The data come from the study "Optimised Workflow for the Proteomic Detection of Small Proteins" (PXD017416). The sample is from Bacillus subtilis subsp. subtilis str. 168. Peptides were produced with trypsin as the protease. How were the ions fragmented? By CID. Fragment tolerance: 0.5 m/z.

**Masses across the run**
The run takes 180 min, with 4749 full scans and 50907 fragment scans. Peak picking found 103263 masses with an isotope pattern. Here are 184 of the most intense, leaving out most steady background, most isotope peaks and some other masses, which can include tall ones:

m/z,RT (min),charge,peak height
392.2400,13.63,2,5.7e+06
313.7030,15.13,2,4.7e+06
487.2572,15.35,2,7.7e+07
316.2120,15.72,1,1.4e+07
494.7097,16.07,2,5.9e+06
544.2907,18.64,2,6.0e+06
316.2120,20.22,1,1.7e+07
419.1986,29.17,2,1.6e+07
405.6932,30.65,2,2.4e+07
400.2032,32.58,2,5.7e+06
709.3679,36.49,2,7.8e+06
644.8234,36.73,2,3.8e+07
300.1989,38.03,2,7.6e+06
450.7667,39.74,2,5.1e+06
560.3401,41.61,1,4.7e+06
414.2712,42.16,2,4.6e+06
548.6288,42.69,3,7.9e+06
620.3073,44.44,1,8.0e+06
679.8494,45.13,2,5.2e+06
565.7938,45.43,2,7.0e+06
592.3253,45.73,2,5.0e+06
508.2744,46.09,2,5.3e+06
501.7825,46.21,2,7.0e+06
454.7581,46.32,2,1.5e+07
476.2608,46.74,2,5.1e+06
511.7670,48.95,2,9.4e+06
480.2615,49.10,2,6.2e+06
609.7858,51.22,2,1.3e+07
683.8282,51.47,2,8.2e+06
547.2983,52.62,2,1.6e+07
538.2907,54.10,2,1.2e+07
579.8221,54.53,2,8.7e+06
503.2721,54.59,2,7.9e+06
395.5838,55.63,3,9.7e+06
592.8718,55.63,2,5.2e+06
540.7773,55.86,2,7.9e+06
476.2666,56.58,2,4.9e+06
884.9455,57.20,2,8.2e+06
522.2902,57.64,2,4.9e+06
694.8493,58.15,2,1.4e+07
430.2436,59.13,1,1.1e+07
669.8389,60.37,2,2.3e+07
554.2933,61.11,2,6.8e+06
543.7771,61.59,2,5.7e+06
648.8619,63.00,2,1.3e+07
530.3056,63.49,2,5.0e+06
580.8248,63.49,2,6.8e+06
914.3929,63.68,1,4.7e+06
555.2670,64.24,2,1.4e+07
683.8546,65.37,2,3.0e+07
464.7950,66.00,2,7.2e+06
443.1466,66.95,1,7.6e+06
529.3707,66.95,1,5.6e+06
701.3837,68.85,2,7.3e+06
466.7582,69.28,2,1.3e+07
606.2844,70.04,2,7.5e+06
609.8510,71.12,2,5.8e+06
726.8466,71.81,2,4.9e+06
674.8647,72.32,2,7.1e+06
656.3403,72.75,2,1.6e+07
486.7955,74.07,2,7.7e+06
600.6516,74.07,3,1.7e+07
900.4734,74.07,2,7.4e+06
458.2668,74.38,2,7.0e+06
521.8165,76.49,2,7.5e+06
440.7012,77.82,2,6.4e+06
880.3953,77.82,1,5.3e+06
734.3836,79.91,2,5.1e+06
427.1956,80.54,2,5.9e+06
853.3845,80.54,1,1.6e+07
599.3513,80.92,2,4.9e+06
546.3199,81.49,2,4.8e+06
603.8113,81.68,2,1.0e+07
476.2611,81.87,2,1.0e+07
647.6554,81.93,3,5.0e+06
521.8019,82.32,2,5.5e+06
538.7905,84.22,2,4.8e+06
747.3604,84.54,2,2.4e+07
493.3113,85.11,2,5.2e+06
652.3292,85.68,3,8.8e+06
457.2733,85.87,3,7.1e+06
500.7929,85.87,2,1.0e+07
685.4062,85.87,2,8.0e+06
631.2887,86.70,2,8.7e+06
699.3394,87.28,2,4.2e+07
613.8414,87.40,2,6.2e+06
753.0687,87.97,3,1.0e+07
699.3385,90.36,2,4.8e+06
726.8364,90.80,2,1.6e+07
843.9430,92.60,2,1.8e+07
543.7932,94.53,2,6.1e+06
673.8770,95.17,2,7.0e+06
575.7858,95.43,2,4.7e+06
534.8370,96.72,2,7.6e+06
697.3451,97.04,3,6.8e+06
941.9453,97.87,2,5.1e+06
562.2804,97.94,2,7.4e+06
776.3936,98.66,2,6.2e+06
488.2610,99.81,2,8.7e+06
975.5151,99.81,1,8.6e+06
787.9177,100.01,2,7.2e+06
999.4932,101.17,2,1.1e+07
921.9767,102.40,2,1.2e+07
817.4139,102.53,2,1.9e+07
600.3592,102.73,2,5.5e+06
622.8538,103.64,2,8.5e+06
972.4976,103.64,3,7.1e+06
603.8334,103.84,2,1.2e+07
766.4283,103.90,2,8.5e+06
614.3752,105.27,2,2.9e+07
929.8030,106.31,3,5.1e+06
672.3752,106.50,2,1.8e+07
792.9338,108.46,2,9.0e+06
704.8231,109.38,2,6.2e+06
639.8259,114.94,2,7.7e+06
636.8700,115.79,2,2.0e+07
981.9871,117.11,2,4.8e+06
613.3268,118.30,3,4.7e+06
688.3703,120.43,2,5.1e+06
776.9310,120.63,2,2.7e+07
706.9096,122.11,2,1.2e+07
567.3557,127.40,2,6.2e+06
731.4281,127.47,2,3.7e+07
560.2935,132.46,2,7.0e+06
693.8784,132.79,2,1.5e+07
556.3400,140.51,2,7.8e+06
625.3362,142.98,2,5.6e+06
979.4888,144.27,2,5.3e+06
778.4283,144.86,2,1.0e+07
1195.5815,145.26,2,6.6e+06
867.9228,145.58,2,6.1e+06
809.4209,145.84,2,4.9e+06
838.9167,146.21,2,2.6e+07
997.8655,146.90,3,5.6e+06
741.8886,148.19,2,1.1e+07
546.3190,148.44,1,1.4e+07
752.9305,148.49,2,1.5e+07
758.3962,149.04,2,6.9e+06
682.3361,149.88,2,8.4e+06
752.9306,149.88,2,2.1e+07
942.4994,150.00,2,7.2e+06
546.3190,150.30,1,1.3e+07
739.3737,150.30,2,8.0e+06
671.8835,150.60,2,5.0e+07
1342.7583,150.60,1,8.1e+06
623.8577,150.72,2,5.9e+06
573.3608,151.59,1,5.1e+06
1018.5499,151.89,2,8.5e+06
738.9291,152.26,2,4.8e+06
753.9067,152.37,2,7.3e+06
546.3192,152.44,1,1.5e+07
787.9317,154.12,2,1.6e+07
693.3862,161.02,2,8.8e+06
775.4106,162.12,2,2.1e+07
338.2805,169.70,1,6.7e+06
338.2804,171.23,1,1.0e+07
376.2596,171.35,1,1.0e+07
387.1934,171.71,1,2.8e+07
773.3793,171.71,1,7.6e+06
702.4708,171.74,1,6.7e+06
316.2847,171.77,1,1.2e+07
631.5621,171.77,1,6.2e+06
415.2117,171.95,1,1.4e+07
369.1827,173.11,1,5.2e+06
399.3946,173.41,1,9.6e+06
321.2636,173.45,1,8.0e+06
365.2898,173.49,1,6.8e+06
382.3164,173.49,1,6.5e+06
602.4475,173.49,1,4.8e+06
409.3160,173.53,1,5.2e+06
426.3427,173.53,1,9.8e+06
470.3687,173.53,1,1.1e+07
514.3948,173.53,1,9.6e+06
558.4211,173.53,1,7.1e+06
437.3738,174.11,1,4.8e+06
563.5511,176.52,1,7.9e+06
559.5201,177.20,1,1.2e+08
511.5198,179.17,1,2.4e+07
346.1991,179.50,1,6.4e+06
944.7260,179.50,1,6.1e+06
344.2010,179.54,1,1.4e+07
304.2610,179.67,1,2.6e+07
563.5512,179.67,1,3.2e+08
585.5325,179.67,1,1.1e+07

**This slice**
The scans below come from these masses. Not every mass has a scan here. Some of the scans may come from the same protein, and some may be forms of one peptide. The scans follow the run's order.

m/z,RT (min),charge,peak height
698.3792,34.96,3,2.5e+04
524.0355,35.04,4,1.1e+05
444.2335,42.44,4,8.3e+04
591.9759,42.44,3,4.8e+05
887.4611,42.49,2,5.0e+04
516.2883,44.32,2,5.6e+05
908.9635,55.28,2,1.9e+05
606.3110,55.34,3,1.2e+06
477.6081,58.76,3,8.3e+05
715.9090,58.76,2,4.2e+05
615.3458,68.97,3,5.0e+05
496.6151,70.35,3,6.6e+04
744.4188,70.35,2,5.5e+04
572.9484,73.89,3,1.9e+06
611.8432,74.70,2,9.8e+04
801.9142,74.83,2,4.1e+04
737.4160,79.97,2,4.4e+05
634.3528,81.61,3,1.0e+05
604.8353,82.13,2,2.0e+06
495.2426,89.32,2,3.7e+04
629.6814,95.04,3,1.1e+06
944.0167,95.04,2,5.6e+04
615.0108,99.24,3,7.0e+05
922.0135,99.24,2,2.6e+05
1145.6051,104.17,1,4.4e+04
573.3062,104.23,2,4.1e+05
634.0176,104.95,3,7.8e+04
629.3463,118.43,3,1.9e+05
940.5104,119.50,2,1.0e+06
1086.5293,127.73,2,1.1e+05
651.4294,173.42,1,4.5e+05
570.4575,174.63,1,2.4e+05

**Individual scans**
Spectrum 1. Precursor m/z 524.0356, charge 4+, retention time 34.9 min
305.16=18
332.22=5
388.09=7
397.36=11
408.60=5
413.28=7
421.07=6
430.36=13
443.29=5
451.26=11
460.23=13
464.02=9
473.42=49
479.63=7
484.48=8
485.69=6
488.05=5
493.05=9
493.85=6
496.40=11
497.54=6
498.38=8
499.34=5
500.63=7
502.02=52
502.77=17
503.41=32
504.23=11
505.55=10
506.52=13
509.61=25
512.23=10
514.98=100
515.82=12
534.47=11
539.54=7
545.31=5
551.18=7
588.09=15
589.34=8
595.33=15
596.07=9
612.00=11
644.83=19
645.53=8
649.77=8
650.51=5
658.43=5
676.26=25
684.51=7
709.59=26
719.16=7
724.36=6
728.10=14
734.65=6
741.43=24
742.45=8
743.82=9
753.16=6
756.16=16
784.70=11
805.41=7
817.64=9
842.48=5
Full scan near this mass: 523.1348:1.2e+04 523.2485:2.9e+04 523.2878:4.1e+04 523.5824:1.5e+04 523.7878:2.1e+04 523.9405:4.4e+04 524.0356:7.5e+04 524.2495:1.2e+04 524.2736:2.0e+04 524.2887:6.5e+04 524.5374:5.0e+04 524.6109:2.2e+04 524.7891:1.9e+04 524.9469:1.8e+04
Marked peaks: 332.22 (y3) | 413.28 (b3) | 460.23 (y4) | 473.42 (b12+++) | 502.02 (y9++) | 589.34 (y5) | 595.33 (b10++) | 644.83 (b11++) | 676.26 (y6) | 684.51 (y12++) | 709.59 (b12++) | 728.10 (y13++) | 753.16 (b13++) | 784.70 (y14++) | 805.41 (y7) | 817.64 (b14++)
Peptide: [+43.0058]-NRVILSHRAVVESEQANK
Match probability: 80%
Could also be: another sequence or form [20%]
From: Small ribosomal subunit protein bS1 homolog (ypfD, P38494), if the peptide is right

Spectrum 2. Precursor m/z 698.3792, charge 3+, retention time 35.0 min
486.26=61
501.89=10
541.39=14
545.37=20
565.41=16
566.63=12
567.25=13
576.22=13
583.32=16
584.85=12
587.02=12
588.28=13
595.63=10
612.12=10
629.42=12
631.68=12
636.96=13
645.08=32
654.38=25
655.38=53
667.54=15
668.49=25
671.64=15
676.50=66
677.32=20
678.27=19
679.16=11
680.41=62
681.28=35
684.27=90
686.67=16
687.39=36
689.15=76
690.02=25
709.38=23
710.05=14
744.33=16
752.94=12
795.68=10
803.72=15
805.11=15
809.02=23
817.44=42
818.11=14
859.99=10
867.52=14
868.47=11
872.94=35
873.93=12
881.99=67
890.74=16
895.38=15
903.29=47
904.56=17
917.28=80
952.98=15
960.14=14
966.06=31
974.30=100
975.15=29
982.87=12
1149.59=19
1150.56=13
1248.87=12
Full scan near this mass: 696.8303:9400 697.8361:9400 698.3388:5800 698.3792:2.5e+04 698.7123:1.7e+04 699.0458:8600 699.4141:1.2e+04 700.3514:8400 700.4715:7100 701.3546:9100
Marked peaks: 595.63 (b10++) | 645.08 (b11++) | 676.50 (y6) | 677.32 (y6 13C) | 684.27 (y12++) | 709.38 (b12++ or b6-NH3) | 752.94 (b13++) | 817.44 (b14++) | 890.74 (y16++) | 904.56 (y8) | 917.28 (b16++) | 974.30 (b17++)
Peptide: [+43.0058]-NRVILSHRAVVESEQANK
Match probability: 70%
Could also be: another sequence or form [30%]
From: Small ribosomal subunit protein bS1 homolog (ypfD, P38494), if the peptide is right

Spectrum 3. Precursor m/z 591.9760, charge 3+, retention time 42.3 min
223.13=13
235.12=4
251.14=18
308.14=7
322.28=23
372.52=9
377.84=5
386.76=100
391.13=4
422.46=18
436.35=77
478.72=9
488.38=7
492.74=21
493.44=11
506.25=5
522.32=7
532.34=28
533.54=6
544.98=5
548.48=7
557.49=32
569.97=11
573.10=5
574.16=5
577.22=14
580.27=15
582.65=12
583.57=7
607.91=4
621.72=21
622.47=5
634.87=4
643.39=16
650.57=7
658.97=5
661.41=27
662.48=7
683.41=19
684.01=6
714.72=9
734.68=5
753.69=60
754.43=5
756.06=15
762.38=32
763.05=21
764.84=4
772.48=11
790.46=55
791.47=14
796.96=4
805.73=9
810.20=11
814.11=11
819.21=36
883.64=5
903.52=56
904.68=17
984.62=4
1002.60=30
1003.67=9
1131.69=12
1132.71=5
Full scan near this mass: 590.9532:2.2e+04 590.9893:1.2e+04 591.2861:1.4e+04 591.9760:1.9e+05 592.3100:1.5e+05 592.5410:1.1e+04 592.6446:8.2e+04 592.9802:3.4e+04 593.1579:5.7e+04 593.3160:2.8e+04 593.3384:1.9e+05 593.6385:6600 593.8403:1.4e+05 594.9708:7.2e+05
Marked peaks: 223.13 (a2) | 251.14 (b2) | 308.14 (b3) | 322.28 (b6++) | 386.76 (b7++) | 436.35 (b8++) | 488.38 (b5-H2O) | 492.74 (b9++ or y9-H2O++) | 506.25 (b5) | 532.34 (y5) | 533.54 (y5 13C) | 548.48 (b10-H2O++) | 557.49 (b10++) | 621.72 (b11++) | 634.87 (y11++) | 643.39 (b6) | 650.57 (b12++) | 661.41 (y6) | 662.48 (y6 13C) | 683.41 (y12++) | 714.72 (b13++) | 754.43 (b7-H2O) | 756.06 (b14-H2O++) | 762.38 (y14++) | 764.84 (b14++) | 772.48 (b7 or y7-H2O) | 790.46 (y7) | 791.47 (y7 13C) | 810.20 (y15-H2O++) | 819.21 (y15++) | 903.52 (y8) | 904.68 (y8 13C) | 984.62 (b9) | 1002.60 (y9) | 1003.67 (y9 13C) | 1131.69 (y10) | 1132.71 (y10 13C)
Peptide: HIGTPHEVLEEGQTVK
Match probability: 99%
From: Small ribosomal subunit protein bS1 homolog (ypfD, P38494)

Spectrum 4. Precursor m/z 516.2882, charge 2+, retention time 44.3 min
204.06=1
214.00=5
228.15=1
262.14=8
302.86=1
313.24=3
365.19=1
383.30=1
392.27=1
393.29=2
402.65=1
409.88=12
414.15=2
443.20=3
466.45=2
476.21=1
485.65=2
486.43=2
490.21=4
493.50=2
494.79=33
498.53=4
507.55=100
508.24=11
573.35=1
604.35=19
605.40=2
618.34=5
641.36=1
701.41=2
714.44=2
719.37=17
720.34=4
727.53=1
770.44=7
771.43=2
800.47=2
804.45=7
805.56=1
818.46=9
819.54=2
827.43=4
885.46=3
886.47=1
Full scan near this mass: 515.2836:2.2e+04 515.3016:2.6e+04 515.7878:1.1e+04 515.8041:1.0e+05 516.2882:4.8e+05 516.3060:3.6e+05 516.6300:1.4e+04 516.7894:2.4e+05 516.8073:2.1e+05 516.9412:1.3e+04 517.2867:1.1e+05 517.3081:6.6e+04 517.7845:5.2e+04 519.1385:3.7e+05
Marked peaks: 214.00 (b2) | 262.14 (y2) | 313.24 (b3) | 409.88 (y7++) | 414.15 (b4) | 443.20 (b8++) | 466.45 (y8++) | 490.21 (y4) | 507.55 (precursor-H2O++) | 508.24 (precursor-NH3++) | 618.34 (y5) | 641.36 (b6) | 701.41 (y6-H2O) | 719.37 (y6) | 720.34 (y6 13C) | 770.44 (b7) | 771.43 (b7 13C) | 818.46 (y7) | 819.54 (y7 13C) | 885.46 (b8) | 886.47 (b8 13C)
Peptide: [+43.0058]-GIVTKVEDK
Match probability: 80%
Could also be: another sequence or form [20%]
From: Small ribosomal subunit protein bS1 homolog (ypfD, P38494), if the peptide is right

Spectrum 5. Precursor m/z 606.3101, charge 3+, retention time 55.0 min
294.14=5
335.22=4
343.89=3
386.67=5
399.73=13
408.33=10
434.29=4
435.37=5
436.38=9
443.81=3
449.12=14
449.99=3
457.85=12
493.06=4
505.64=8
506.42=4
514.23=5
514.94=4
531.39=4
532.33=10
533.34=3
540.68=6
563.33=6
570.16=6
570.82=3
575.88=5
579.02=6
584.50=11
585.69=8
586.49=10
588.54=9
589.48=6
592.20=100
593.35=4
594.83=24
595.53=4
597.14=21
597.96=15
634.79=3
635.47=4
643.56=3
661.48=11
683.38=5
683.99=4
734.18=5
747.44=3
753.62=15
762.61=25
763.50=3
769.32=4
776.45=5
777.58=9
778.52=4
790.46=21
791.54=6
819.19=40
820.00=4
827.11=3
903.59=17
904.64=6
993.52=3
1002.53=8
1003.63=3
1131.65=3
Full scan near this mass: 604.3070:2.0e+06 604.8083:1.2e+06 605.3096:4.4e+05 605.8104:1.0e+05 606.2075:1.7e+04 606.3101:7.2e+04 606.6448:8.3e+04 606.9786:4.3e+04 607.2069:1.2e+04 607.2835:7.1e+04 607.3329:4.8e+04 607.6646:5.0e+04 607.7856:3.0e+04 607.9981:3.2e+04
Against scan 3, the neutral mass is about 43.00 Da heavier. Shared peaks include that scan's y6, y7, y8, y9, y10, y12++, y14++ and y15++. Moved by the same mass, divided by the ion's charge: scan 3's b2 to 294.14, b7++ to 408.33, b8++ to 457.85, b10++ to 579.02.
Marked peaks: 294.14 (b2) | 408.33 (b7++) | 434.29 (b4-H2O) | 457.85 (b8++) | 531.39 (b5-H2O) | 532.33 (y5) | 533.34 (y5 13C) | 579.02 (b10++) | 661.48 (y6) | 683.38 (y12++) | 753.62 (y14-H2O++) | 762.61 (y14++) | 777.58 (b14-H2O++) | 790.46 (y7) | 791.54 (y7 13C) | 819.19 (y15++) | 903.59 (y8) | 904.64 (y8 13C) | 1002.53 (y9) | 1003.63 (y9 13C) | 1131.65 (y10)
Peptide: [+43.0058]-HIGTPHEVLEEGQTVK
Match probability: 80%
Could also be: another sequence or form [20%]
From: Small ribosomal subunit protein bS1 homolog (ypfD, P38494), if the peptide is right

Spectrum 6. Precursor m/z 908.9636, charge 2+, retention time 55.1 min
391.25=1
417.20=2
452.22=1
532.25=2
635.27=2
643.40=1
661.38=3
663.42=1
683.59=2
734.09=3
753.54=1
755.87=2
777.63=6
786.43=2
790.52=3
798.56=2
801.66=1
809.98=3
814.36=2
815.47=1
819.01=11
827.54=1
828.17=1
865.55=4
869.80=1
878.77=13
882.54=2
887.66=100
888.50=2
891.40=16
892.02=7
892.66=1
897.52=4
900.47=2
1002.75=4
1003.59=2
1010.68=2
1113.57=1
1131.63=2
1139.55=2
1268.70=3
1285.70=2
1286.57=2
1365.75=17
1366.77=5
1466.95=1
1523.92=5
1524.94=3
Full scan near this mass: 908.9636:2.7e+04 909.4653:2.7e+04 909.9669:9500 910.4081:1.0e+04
Against scan 3, the neutral mass is about 43.01 Da heavier. The peaks in common include scan 3's y6, y7, y9, y12++ and y15++.
Marked peaks: 661.38 (y6) | 683.59 (y12++) | 734.09 (y13++) | 790.52 (y7) | 809.98 (y15-H2O++) | 819.01 (y15++) | 897.52 (b8-NH3) | 1002.75 (y9) | 1003.59 (y9 13C) | 1268.70 (y11) | 1285.70 (b11) | 1286.57 (b11 13C) | 1365.75 (y12) | 1366.77 (y12 13C) | 1523.92 (y14) | 1524.94 (y14 13C)
Peptide: [+43.0058]-HIGTPHEVLEEGQTVK
Match probability: 90%
From: Small ribosomal subunit protein bS1 homolog (ypfD, P38494)

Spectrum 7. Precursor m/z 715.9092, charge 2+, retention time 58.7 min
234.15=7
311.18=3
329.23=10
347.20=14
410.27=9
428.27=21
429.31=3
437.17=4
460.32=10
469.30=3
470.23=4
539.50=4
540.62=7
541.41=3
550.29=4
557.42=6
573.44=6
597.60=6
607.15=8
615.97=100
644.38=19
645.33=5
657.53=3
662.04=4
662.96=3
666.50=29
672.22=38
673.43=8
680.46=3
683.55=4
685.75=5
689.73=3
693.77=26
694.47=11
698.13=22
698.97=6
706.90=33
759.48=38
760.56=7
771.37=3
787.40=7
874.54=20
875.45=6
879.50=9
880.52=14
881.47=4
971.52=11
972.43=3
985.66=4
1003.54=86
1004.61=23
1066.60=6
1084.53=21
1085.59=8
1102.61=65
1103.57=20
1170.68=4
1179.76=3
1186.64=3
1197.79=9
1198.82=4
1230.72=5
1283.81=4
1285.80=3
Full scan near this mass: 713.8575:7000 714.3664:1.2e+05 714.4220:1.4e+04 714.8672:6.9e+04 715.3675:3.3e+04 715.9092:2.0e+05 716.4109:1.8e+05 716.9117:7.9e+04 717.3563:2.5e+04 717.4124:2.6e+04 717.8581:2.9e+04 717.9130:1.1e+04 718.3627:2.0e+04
Marked peaks: 234.15 (y2) | 311.18 (b3-H2O) | 329.23 (b3) | 347.20 (y3) | 410.27 (b4-H2O) | 428.27 (b4) | 429.31 (b4 13C) | 460.32 (y4) | 557.42 (b5) | 573.44 (y5) | 615.97 (y11++) | 644.38 (y6) | 645.33 (y6 13C) | 666.50 (y12++) | 672.22 (b6) | 706.90 (precursor-H2O++) | 759.48 (y7) | 760.56 (y7 13C) | 787.40 (b7) | 874.54 (y8) | 875.45 (y8 13C) | 971.52 (b9) | 972.43 (b9 13C) | 985.66 (y9-H2O) | 1003.54 (y9) | 1004.61 (y9 13C) | 1066.60 (b10-H2O) | 1084.53 (b10) | 1102.61 (y10) | 1103.57 (y10 13C) | 1179.76 (b11-H2O) | 1197.79 (b11) | 1198.82 (b11 13C) | 1230.72 (y11)
Peptide: VTKVEDDALILSK
Match probability: 99%
From: Small ribosomal subunit protein bS1 homolog (ypfD, P38494)

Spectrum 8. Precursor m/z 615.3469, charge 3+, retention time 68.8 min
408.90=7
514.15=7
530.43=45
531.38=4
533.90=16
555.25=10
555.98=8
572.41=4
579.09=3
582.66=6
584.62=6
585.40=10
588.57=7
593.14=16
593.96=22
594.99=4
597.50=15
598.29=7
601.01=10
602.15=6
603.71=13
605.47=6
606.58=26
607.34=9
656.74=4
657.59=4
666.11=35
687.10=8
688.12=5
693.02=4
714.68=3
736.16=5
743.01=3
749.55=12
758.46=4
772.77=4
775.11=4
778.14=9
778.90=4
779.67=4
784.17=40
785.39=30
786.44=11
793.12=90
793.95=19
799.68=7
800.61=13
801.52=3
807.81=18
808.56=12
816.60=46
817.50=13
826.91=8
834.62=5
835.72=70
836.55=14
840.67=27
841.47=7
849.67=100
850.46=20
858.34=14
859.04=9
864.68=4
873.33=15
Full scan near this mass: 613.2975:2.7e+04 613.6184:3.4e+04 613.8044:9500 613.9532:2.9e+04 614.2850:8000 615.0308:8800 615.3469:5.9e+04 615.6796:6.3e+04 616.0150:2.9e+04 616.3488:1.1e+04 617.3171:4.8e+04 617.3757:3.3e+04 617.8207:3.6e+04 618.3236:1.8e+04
Marked peaks: 514.15 (b5) | 530.43 (y9++) | 593.14 (b10++) | 666.11 (y11++) | 693.02 (b12++) | 749.55 (b13++) | 793.12 (b14++) | 816.60 (y7 or y14++) | 840.67 (b15-H2O++) | 849.67 (b15++) | 873.33 (y15++)
Peptide: VLSVDRDNERISLSIK
Match probability: 90%
From: Small ribosomal subunit protein bS1 homolog (ypfD, P38494)

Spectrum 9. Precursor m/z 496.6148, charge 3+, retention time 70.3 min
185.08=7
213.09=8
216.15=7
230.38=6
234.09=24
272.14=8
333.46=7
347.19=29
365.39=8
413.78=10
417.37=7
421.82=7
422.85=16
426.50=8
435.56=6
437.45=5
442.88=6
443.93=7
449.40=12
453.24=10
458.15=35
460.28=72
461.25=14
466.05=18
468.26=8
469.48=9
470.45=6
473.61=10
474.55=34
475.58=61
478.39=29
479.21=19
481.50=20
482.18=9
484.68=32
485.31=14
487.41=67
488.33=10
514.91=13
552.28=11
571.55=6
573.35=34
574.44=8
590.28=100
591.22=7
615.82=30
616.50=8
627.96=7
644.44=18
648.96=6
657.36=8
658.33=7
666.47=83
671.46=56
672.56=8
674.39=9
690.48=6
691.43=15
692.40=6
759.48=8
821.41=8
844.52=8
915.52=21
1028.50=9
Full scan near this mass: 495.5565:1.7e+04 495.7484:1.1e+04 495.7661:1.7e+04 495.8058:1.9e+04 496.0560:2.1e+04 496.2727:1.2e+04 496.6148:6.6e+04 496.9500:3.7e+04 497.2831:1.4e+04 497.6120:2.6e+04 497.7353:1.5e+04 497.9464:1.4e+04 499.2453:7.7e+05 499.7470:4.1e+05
Relative to scan 7, the neutral mass is about 57.02 Da heavier. Recurring here: that scan's y2, y3, y4, y5, y6, y7, y11++ and y12++. Shifted by that mass: scan 7's b4 to 485.31, b7 to 844.52, b9 to 1028.50.
Marked peaks: 216.15 (y2-H2O) | 234.09 (y2) | 347.19 (y3) | 365.39 (b6++) | 413.78 (b7-H2O++) | 422.85 (b7++) | 449.40 (b8-H2O++) | 458.15 (b8++) | 460.28 (y4) | 461.25 (y4 13C) | 468.26 (b4-NH3) | 485.31 (b4) | 514.91 (b9++) | 552.28 (y10++) | 573.35 (y5) | 574.44 (y5 13C) | 615.82 (y11++) | 627.96 (b11++) | 644.44 (y6) | 657.36 (y12-H2O++) | 666.47 (y12++) | 671.46 (b12++) | 759.48 (y7) | 844.52 (b7) | 915.52 (b8) | 1028.50 (b9)
Peptide: [+57.0215]-VTKVEDDALILSK
Match probability: 85%
Could also be: another sequence or form [15%]
From: Small ribosomal subunit protein bS1 homolog (ypfD, P38494)

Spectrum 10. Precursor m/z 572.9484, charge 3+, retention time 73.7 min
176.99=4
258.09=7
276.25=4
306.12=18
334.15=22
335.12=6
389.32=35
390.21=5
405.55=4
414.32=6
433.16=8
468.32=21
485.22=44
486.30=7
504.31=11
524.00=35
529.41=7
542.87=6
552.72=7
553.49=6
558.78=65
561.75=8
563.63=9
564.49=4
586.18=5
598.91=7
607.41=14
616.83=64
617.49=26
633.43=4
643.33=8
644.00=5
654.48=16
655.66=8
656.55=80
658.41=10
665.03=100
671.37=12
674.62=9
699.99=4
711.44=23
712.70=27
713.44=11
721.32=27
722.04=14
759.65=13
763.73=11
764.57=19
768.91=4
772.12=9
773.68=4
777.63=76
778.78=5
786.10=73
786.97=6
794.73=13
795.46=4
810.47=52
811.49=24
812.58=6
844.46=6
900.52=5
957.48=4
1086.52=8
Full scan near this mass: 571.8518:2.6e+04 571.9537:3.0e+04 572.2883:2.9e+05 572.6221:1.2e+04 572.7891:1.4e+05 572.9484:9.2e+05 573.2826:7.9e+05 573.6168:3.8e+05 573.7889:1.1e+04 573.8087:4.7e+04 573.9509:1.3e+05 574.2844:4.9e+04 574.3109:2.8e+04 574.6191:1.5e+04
Marked peaks: 258.09 (y2-H2O) | 276.25 (y2) | 389.32 (y3) | 390.21 (y3 13C) | 414.32 (b7++) | 468.32 (b4-NH3) | 485.22 (b4) | 504.31 (y4) | 524.00 (y8++) | 542.87 (b9++) | 607.41 (b10++) | 616.83 (y10++) | 633.43 (y5) | 643.33 (a6) | 654.48 (b6-NH3) | 655.66 (b6-NH3 13C) | 665.03 (b11++) | 671.37 (b6) | 674.62 (y11++) | 721.32 (b12++) | 759.65 (y13++) | 786.10 (b13++)
Peptide: [+43.0058]-RAVDADRAWEDLEK
Match probability: 80%
Could also be: another sequence or form [20%]
From: Small ribosomal subunit protein bS1 homolog (ypfD, P38494), if the peptide is right

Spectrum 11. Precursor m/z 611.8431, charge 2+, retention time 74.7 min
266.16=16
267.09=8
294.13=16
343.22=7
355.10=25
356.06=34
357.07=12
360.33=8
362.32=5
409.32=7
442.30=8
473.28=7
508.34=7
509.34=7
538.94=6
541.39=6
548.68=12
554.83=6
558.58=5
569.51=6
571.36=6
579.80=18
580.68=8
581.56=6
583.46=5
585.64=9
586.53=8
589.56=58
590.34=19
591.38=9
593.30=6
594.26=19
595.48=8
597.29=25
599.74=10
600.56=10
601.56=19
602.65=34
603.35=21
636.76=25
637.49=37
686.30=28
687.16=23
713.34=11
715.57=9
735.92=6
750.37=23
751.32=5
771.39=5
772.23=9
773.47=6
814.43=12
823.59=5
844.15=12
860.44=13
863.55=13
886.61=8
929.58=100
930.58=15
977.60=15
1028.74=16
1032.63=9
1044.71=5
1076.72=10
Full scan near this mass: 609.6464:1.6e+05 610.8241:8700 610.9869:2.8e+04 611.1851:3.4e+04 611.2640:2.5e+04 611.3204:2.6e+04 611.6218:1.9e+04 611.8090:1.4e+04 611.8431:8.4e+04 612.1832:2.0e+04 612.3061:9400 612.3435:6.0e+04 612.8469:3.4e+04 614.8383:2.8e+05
Marked peaks: 266.16 (a2) | 294.13 (b2) | 343.22 (y3-NH3) | 360.33 (y3) | 409.32 (b3) | 473.28 (y4) | 508.34 (b4) | 569.51 (y5-NH3) | 602.65 (precursor-H2O++) | 637.49 (b5) | 715.57 (y6) | 750.37 (b6) | 751.32 (b6 13C) | 814.43 (y7) | 863.55 (b7) | 929.58 (y8) | 930.58 (y8 13C) | 977.60 (b8) | 1028.74 (y9) | 1076.72 (b9)
Peptide: [+57.0215]-HVDVEIINVK
Match probability: 40%
Could also be: [+57.0215]-HVDVEILNVK [40%]; H[+57.0215]VDVEIINVK [10%]
From: Small ribosomal subunit protein bS1 homolog (ypfD, P38494)

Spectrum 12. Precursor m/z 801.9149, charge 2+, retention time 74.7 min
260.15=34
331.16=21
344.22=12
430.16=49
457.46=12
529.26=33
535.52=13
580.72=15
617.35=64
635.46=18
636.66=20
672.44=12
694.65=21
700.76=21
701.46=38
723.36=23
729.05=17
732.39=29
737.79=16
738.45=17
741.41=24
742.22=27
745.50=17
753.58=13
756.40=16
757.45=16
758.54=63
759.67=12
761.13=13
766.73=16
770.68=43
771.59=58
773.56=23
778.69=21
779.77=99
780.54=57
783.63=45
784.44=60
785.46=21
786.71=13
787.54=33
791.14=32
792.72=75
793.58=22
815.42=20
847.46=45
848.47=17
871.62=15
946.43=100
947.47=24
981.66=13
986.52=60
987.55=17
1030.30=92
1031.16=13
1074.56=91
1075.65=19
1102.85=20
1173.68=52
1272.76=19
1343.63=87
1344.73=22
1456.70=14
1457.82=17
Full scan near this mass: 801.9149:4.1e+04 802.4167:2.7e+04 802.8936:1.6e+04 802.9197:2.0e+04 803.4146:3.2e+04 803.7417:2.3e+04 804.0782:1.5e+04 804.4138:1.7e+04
Marked peaks: 260.15 (y2) | 331.16 (b3) | 430.16 (b4) | 529.26 (b5) | 617.35 (y5) | 672.44 (b12++) | 694.65 (y12++) | 729.05 (b13++ or y13-H2O++) | 732.39 (y6) | 737.79 (y13++) | 738.45 (b7-H2O) | 756.40 (b7) | 792.72 (precursor-H2O++) | 847.46 (y7) | 848.47 (y7 13C) | 946.43 (y8) | 947.47 (y8 13C) | 986.52 (b9) | 987.55 (b9 13C) | 1074.56 (y9) | 1075.65 (y9 13C) | 1173.68 (y10) | 1272.76 (y11) | 1343.63 (b12) | 1344.73 (b12 13C) | 1456.70 (b13)
Peptide: [+57.0215]-ASDVVKVDDELDLK
Match probability: 70%
Could also be: another sequence or form [30%]
From: Small ribosomal subunit protein bS1 homolog (ypfD, P38494), if the peptide is right

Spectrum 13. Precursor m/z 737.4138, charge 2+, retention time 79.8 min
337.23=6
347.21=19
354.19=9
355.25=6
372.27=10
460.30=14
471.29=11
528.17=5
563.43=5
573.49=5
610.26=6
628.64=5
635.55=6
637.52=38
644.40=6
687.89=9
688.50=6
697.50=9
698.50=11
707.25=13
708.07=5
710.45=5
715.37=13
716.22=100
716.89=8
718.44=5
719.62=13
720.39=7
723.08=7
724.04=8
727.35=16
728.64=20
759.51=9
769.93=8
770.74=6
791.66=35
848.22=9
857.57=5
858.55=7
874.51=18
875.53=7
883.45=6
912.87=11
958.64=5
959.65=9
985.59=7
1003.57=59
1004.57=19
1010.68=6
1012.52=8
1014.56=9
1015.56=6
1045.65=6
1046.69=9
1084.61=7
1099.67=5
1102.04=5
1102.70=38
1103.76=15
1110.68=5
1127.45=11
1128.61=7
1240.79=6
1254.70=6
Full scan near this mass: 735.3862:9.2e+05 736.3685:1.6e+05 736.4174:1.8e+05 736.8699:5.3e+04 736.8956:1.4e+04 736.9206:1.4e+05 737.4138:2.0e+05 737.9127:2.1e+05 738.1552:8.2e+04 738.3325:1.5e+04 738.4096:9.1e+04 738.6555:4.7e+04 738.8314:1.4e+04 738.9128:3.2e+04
Relative to scan 9, the neutral mass is about 14.01 Da lighter. Recurring here: that scan's y3, y4, y5, y6 and y7. Moved by the same mass: scan 9's b4 to 471.29, b9 to 1014.56.
Marked peaks: 347.21 (y3) | 354.19 (b3-H2O) | 372.27 (b3) | 460.30 (y4) | 471.29 (b4) | 573.49 (y5) | 637.52 (y11++) | 644.40 (y6) | 687.89 (y12++) | 715.37 (b6) | 728.64 (precursor-H2O++) | 759.51 (y7) | 874.51 (y8) | 875.53 (y8 13C) | 883.45 (b8-H2O) | 985.59 (y9-H2O) | 1003.57 (y9) | 1004.57 (y9 13C) | 1014.56 (b9) | 1015.56 (b9 13C) | 1084.61 (y10-H2O) | 1099.67 (a10) | 1102.70 (y10) | 1103.76 (y10 13C) | 1110.68 (b10-NH3) | 1240.79 (b11)
Peptide: VTK[+43.0058]VEDDALILSK
Match probability: 90%
From: Small ribosomal subunit protein bS1 homolog (ypfD, P38494)

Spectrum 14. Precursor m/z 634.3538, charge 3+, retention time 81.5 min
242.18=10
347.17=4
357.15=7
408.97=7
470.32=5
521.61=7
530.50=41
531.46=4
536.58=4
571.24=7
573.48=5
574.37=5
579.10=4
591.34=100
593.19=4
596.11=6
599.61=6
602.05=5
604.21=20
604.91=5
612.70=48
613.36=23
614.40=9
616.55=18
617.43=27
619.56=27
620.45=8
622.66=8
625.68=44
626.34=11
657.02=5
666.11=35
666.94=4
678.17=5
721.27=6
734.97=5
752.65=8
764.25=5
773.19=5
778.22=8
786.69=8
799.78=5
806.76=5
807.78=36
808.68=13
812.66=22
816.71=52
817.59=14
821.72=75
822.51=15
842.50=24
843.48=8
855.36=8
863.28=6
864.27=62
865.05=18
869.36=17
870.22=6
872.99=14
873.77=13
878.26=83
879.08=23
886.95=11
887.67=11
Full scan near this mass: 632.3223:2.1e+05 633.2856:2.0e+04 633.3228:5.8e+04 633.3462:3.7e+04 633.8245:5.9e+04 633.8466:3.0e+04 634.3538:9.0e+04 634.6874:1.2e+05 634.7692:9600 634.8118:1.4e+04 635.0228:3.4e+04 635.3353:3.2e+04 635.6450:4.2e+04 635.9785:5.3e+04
Against scan 8, the neutral mass is about 57.02 Da heavier. The peaks in common include that scan's y9++, y11++ and y15++. Shifted by that mass, divided by the ion's charge: that scan's b5 to 571.24, b14++ to 821.72, b15++ to 878.26.
Marked peaks: 242.18 (a2 or y2-H2O) | 347.17 (y3) | 357.15 (b3) | 530.50 (y9++) | 571.24 (b5) | 666.11 (y11++) | 812.66 (b14-H2O++) | 816.71 (y14++ or y7) | 821.72 (b14++) | 842.50 (b7) | 843.48 (b7 13C) | 872.99 (y15++) | 878.26 (b15++)
Peptide: [+57.0215]-VLSVDRDNERISLSIK
Match probability: 90%
From: Small ribosomal subunit protein bS1 homolog (ypfD, P38494)

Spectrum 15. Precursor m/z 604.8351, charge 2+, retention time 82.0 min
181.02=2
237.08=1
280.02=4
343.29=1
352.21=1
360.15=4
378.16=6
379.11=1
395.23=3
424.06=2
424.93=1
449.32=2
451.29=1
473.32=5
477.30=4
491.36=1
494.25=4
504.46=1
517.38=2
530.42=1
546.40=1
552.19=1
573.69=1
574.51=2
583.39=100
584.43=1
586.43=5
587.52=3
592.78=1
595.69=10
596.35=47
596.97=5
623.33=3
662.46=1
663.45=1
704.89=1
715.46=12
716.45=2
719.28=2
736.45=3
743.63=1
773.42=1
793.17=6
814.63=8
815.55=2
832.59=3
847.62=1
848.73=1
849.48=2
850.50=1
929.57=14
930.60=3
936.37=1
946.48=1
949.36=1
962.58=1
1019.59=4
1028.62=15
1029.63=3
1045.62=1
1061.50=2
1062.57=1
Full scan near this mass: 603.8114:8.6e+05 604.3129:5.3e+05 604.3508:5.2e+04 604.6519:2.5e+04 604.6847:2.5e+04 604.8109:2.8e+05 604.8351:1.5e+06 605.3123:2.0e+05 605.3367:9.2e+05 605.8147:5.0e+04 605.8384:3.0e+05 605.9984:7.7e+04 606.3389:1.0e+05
Marked peaks: 280.02 (b2) | 360.15 (y3) | 378.16 (b3-NH3) | 379.11 (b3-NH3 13C) | 395.23 (b3) | 473.32 (y4) | 494.25 (b4) | 586.43 (y5) | 595.69 (precursor-H2O++) | 623.33 (b5) | 715.46 (y6) | 716.45 (y6 13C) | 736.45 (b6) | 814.63 (y7) | 815.55 (y7 13C) | 849.48 (b7) | 850.50 (b7 13C) | 929.57 (y8) | 930.60 (y8 13C) | 1028.62 (y9) | 1029.63 (y9 13C)
Peptide: [+43.0058]-HVDVEIINVK
Match probability: 45%
Could also be: [+43.0058]-HVDVEILNVK [45%]
These differ only by I and L, which have the same mass.
From: Small ribosomal subunit protein bS1 homolog (ypfD, P38494)

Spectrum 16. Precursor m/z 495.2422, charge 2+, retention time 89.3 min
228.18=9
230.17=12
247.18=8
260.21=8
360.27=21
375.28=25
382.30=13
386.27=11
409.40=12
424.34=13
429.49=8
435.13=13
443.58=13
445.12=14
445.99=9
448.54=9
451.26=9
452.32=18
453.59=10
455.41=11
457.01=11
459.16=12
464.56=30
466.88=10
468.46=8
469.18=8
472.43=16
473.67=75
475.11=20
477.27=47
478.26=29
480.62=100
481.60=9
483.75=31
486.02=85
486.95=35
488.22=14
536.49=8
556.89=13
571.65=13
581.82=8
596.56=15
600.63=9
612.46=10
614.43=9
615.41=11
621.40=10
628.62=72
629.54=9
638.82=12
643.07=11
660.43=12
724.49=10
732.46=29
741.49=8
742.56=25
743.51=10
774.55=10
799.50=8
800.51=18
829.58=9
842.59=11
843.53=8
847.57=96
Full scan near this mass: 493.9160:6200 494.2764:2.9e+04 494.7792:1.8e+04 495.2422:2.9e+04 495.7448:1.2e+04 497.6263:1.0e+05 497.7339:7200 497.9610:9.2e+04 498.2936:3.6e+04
Marked peaks: 230.17 (a2) | 260.21 (y2) | 375.28 (y3) | 486.02 (precursor-H2O++) | 488.22 (y4) | 615.41 (b5) | 732.46 (y6) | 847.57 (y7)
Peptide: [+43.0058]-VDDELDLK
Match probability: 80%
Could also be: another sequence or form [20%]
From: Small ribosomal subunit protein bS1 homolog (ypfD, P38494), if the peptide is right

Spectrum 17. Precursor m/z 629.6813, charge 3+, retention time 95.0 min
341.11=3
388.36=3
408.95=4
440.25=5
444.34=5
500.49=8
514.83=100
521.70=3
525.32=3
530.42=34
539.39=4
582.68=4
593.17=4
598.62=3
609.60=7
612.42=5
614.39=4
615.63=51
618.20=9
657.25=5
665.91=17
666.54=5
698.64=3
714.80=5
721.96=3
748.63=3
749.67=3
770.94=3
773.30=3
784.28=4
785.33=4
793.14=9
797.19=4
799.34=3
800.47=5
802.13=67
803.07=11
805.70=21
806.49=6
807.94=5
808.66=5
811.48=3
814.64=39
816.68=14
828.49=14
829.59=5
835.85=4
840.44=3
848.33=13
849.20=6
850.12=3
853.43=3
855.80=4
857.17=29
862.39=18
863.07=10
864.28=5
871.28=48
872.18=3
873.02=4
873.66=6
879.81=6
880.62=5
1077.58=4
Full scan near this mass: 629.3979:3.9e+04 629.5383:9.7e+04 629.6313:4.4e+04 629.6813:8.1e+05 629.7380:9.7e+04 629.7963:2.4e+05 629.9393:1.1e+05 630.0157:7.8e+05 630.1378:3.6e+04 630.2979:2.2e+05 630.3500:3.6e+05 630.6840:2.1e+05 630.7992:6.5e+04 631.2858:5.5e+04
Compared with scan 14, this peptide measures about 14.02 Da lighter. Shared peaks include scan 14's y9++, y11++ and y15++. Moved by the same mass, divided by the ion's charge: that scan's b7 to 828.49, b14++ to 814.64, b15++ to 871.28.
Marked peaks: 530.42 (y9++) | 614.39 (b10++) | 665.91 (y11++) | 770.94 (b13++) | 805.70 (b14-H2O++) | 814.64 (b14++) | 816.68 (y7 or y14++) | 828.49 (b7) | 829.59 (b7 13C) | 862.39 (b15-H2O++ or b15-NH3++) | 871.28 (b15++) | 873.02 (y15++)
Peptide: [+43.0058]-VLSVDRDNERISLSIK
Match probability: 90%
From: Small ribosomal subunit protein bS1 homolog (ypfD, P38494)

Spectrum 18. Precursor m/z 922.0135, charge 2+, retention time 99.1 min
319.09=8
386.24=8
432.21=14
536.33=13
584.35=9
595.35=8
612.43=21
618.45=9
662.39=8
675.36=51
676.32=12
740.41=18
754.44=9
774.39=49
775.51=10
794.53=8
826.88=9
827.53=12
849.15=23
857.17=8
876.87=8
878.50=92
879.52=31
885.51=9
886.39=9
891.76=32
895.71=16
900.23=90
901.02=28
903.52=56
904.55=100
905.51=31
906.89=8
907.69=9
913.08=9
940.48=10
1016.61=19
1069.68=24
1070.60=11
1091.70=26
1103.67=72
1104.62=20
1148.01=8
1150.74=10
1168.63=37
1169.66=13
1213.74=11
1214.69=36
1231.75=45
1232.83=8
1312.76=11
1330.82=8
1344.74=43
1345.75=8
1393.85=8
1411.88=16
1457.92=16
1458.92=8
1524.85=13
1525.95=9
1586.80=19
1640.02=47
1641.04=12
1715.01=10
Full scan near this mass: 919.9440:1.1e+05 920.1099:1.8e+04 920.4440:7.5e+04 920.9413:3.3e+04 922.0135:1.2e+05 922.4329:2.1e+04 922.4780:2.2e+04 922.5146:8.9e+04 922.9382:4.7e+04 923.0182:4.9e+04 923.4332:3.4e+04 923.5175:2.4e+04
Marked peaks: 319.09 (y3) | 386.24 (b3) | 432.21 (y4) | 584.35 (a5) | 595.35 (b5-NH3) | 612.43 (b5) | 618.45 (y6) | 675.36 (y7) | 676.32 (y7 13C) | 740.41 (b6) | 774.39 (y8) | 775.51 (y8 13C) | 827.53 (b7) | 849.15 (b16++ or y16-H2O++) | 885.51 (y9-H2O) | 903.52 (y9) | 913.08 (precursor-H2O++) | 940.48 (b8) | 1016.61 (y10) | 1069.68 (b9) | 1070.60 (b9 13C) | 1103.67 (y11) | 1104.62 (y11 13C) | 1150.74 (b10-H2O) | 1168.63 (b10) | 1169.66 (b10 13C) | 1213.74 (y12-H2O) | 1214.69 (y12-NH3) | 1231.75 (y12) | 1232.83 (y12 13C) | 1312.76 (b12) | 1344.74 (y13) | 1345.75 (y13 13C) | 1393.85 (b13-H2O) | 1411.88 (b13) | 1457.92 (y14) | 1458.92 (y14 13C) | 1524.85 (b14) | 1525.95 (b14 13C) | 1586.80 (y15) | 1640.02 (b15) | 1641.04 (b15 13C) | 1715.01 (y16)
Peptide: KQELLQSLEVGSVLDGK
Match probability: 99%
From: Small ribosomal subunit protein bS1 homolog (ypfD, P38494)

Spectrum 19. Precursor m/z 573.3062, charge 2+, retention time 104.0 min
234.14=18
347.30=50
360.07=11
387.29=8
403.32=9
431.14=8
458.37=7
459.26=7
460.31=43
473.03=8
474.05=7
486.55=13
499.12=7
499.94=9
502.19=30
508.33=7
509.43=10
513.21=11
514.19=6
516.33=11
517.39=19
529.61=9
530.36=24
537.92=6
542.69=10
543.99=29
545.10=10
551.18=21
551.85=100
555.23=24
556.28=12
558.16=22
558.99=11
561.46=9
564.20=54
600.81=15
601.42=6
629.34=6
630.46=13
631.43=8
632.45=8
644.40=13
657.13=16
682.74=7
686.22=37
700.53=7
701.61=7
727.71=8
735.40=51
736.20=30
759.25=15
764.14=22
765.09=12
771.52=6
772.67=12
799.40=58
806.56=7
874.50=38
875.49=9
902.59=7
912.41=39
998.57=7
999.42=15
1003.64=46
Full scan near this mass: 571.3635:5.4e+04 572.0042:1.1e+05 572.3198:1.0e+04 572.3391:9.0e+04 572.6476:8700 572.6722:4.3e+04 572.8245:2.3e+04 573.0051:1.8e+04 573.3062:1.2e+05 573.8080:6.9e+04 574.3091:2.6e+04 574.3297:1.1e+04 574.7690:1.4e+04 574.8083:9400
Against scan 13, this peptide measures about 328.22 Da lighter. Recurring here: that scan's y3, y4, y6, y7, y8 and y9. Shifted by that mass: that scan's b6 to 387.29 (b3 here), b9 to 686.22 (b6 here), b11 to 912.41 (b8 here).
Marked peaks: 234.14 (y2) | 347.30 (y3) | 387.29 (b3) | 460.31 (y4) | 502.19 (b4) | 555.23 (b5-H2O) | 556.28 (b5-H2O 13C) | 564.20 (precursor-H2O++) | 644.40 (y6) | 686.22 (b6) | 759.25 (y7) | 771.52 (a7) | 799.40 (b7) | 874.50 (y8) | 875.49 (y8 13C) | 912.41 (b8) | 999.42 (b9) | 1003.64 (y9)
Peptide: [+43.0058]-VEDDALILSK
Match probability: 90%
From: Small ribosomal subunit protein bS1 homolog (ypfD, P38494)

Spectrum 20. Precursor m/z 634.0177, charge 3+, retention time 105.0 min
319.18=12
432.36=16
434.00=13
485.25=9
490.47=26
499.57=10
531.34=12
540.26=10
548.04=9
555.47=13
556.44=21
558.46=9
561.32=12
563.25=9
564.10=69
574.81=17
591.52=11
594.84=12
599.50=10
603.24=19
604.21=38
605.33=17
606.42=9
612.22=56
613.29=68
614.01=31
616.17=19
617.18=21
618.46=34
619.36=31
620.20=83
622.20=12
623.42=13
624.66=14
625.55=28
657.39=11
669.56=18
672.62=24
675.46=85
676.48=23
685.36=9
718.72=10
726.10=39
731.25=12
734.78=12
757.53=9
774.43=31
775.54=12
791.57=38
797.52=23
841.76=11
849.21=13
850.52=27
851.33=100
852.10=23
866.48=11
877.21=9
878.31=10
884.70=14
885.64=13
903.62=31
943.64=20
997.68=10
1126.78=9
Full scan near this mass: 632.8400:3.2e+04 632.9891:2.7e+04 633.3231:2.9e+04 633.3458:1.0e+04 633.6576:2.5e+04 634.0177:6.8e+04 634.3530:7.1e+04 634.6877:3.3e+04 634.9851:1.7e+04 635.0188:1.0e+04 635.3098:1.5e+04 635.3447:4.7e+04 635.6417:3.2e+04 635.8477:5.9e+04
Relative to scan 18, this peptide measures about 57.02 Da heavier. The peaks in common include that scan's y3, y4, y6, y7, y8 and y9. Moved by the same mass: that scan's b5 to 669.56, b6 to 797.52, b7 to 884.70, b8 to 997.68, b9 to 1126.78.
Marked peaks: 319.18 (y3) | 432.36 (y4) | 499.57 (b8++) | 531.34 (y5) | 556.44 (b4) | 564.10 (b9++) | 613.29 (b10++) | 618.46 (y6) | 669.56 (b5) | 675.46 (y7) | 676.48 (y7 13C) | 726.10 (b13-H2O++) | 757.53 (y8-NH3) | 774.43 (y8) | 775.54 (y8 13C) | 791.57 (b14++) | 797.52 (b6) | 849.21 (b15++ or y16-H2O++) | 884.70 (b7) | 903.62 (y9) | 997.68 (b8) | 1126.78 (b9)
Peptide: [+57.0215]-KQELLQSLEVGSVLDGK
Match probability: 55%
Could also be: KQE[+57.0215]LLQSLEVGSVLDGK [5%]; another sequence or form [40%]
Same sequence; the site is what is uncertain.
From: Small ribosomal subunit protein bS1 homolog (ypfD, P38494), if the peptide is right

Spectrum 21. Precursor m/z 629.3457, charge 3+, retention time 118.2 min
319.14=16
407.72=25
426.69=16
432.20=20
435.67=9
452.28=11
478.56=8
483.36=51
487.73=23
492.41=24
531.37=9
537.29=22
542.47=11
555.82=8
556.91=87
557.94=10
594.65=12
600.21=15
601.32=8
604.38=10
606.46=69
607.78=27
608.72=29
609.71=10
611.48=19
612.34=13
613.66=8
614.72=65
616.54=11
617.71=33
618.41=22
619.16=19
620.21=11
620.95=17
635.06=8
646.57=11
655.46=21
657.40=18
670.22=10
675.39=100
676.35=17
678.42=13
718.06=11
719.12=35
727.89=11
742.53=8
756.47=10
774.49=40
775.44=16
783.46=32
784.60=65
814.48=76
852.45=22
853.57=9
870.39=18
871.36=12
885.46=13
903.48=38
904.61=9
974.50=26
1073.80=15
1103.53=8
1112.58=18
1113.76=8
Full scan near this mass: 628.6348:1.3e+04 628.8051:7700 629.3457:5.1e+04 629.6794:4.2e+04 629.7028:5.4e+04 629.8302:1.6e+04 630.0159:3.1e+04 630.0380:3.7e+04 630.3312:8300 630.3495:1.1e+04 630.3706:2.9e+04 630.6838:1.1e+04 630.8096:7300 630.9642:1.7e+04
Marked peaks: 319.14 (y3) | 432.20 (y4) | 452.28 (y9++) | 483.36 (b8-H2O++) | 492.41 (b8++) | 531.37 (y5) | 556.91 (b9++) | 606.46 (b10++) | 616.54 (y12++) | 618.41 (y6) | 635.06 (b11++) | 655.46 (b5) | 657.40 (y7-H2O) | 675.39 (y7) | 676.35 (y7 13C) | 678.42 (b12++) | 719.12 (b13-H2O++) | 727.89 (b13++) | 756.47 (y8-H2O) | 774.49 (y8) | 775.44 (y8 13C) | 783.46 (b6) | 784.60 (b14++) | 852.45 (b7-H2O) | 853.57 (b7-H2O 13C) | 870.39 (b16++ or b7) | 903.48 (y9) | 904.61 (y9 13C) | 1103.53 (y11) | 1112.58 (b9) | 1113.76 (b9 13C)
Peptide: [+43.0058]-KQELLQSLEVGSVLDGK
Match probability: 45%
Could also be: K[+43.0058]QELLQSLEVGSVLDGK [30%]; another sequence or form [25%]
Same sequence; the site is what is uncertain.
From: Small ribosomal subunit protein bS1 homolog (ypfD, P38494), if the peptide is right

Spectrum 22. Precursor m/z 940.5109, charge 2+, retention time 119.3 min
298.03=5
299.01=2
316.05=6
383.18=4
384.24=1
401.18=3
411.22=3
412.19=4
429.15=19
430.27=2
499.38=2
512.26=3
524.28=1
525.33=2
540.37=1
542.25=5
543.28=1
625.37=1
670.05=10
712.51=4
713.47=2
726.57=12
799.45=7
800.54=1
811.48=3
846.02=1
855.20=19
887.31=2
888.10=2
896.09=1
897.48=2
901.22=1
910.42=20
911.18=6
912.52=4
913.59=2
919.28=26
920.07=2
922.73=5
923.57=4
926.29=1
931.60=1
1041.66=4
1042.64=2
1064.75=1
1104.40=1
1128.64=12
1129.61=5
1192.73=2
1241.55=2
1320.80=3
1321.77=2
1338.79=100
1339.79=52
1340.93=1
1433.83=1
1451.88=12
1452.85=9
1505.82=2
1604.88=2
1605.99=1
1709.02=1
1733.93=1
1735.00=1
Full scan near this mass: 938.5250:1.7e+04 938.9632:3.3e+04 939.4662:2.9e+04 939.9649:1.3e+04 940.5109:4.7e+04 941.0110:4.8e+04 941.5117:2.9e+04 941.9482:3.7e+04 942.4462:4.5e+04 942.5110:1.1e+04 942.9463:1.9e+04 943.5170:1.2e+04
Marked peaks: 298.03 (b3-H2O) | 316.05 (b3) | 401.18 (a4) | 411.22 (b4-H2O) | 412.19 (b4-NH3) | 429.15 (b4) | 430.27 (b4 13C) | 512.26 (y4) | 525.33 (b5-NH3) | 542.25 (b5) | 543.28 (b5 13C) | 670.05 (y12++) | 712.51 (y6) | 713.47 (y6 13C) | 726.57 (y13++) | 799.45 (y7) | 800.54 (y7 13C) | 855.20 (y16++) | 912.52 (y8) | 913.59 (y8 13C) | 1041.66 (y9) | 1042.64 (y9 13C) | 1128.64 (y10) | 1129.61 (y10 13C) | 1320.80 (y12-H2O) | 1338.79 (y12) | 1339.79 (y12 13C) | 1451.88 (y13) | 1452.85 (y13 13C) | 1505.82 (b14) | 1733.93 (b16) | 1735.00 (b16 13C)
Peptide: [+43.0058]-QSGIIPISELSSLHVEK
Match probability: 80%
Could also be: another sequence or form [20%]
From: Small ribosomal subunit protein bS1 homolog (ypfD, P38494), if the peptide is right

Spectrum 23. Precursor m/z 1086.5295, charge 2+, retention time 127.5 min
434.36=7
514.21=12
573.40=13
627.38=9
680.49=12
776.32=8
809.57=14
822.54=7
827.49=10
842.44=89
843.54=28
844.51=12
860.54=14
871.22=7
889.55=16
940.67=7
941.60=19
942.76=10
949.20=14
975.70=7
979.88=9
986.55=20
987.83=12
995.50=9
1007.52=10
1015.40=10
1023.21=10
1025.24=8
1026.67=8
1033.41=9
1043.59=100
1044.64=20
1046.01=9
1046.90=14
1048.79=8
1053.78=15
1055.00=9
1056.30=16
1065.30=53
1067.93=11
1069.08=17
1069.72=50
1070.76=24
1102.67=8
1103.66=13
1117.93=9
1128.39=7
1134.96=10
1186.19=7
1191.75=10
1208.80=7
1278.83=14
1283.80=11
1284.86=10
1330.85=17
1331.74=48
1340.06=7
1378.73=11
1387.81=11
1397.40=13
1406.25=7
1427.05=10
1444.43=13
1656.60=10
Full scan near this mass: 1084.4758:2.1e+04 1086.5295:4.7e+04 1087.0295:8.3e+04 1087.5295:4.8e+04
Marked peaks: 776.32 (b6) | 842.44 (y8) | 843.54 (y8 13C) | 889.55 (b7) | 941.60 (y9) | 942.76 (y9 13C) | 986.55 (b8-H2O) | 1069.72 (y10) | 1070.76 (y10 13C) | 1103.66 (b9) | 1283.80 (y12) | 1284.86 (y12 13C) | 1330.85 (b11)
Peptide: [+43.0058]-TEEMNQIDVQVPEVGDVVK
Match probability: 35%
Could also be: another sequence or form [65%]
From: Small ribosomal subunit protein bS1 homolog (ypfD, P38494), if the peptide is right

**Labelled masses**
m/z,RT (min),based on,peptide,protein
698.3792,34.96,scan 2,[+43.0058]-NRVILSHRAVVESEQANK (uncertain),"ypfD, if the peptide is right"
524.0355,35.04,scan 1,[+43.0058]-NRVILSHRAVVESEQANK (uncertain),"ypfD, if the peptide is right"
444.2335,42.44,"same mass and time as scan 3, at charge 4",HIGTPHEVLEEGQTVK,ypfD
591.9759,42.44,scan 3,HIGTPHEVLEEGQTVK,ypfD
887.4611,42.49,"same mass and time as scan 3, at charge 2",HIGTPHEVLEEGQTVK,ypfD
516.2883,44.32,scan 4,[+43.0058]-GIVTKVEDK (uncertain),"ypfD, if the peptide is right"
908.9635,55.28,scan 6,[+43.0058]-HIGTPHEVLEEGQTVK,ypfD
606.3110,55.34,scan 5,[+43.0058]-HIGTPHEVLEEGQTVK (uncertain),"ypfD, if the peptide is right"
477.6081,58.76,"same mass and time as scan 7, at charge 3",VTKVEDDALILSK,ypfD
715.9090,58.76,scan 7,VTKVEDDALILSK,ypfD
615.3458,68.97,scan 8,VLSVDRDNERISLSIK,ypfD
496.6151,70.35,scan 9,[+57.0215]-VTKVEDDALILSK,ypfD
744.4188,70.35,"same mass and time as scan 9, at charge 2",[+57.0215]-VTKVEDDALILSK,ypfD
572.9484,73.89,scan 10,[+43.0058]-RAVDADRAWEDLEK (uncertain),"ypfD, if the peptide is right"
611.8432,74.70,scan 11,[+57.0215]-HVDVEIINVK (site uncertain),ypfD
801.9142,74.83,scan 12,[+57.0215]-ASDVVKVDDELDLK (uncertain),"ypfD, if the peptide is right"
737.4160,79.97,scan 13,VTK[+43.0058]VEDDALILSK,ypfD
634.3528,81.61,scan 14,[+57.0215]-VLSVDRDNERISLSIK,ypfD
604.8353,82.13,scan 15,[+43.0058]-HVDVEIINVK (I or L uncertain),ypfD
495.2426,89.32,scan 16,[+43.0058]-VDDELDLK (uncertain),"ypfD, if the peptide is right"
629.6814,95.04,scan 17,[+43.0058]-VLSVDRDNERISLSIK,ypfD
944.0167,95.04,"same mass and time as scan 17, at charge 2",[+43.0058]-VLSVDRDNERISLSIK,ypfD
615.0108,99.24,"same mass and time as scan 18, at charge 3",KQELLQSLEVGSVLDGK,ypfD
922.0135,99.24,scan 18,KQELLQSLEVGSVLDGK,ypfD
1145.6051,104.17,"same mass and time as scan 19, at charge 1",[+43.0058]-VEDDALILSK,ypfD
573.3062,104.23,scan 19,[+43.0058]-VEDDALILSK,ypfD
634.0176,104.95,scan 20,[+57.0215]-KQELLQSLEVGSVLDGK (uncertain),"ypfD, if the peptide is right"
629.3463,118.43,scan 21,[+43.0058]-KQELLQSLEVGSVLDGK (only a guess),"ypfD, if the peptide is right"
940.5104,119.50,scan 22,[+43.0058]-QSGIIPISELSSLHVEK (uncertain),"ypfD, if the peptide is right"
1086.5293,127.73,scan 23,[+43.0058]-TEEMNQIDVQVPEVGDVVK (only a guess),"ypfD, if the peptide is right"
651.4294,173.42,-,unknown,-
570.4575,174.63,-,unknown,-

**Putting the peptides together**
- Scans 3, 6, 7, 8, 9, 11, 13, 14, 15, 17, 18 and 19: 6 peptides of Small ribosomal subunit protein bS1 homolog (ypfD, P38494). These scans cover residues 30-39, 71-83, 178-194, 241-256 and 309-324 of its 382 residues. Scans 1, 2, 4, 5, 10, 12, 16, 20, 21, 22 and 23 may belong here too.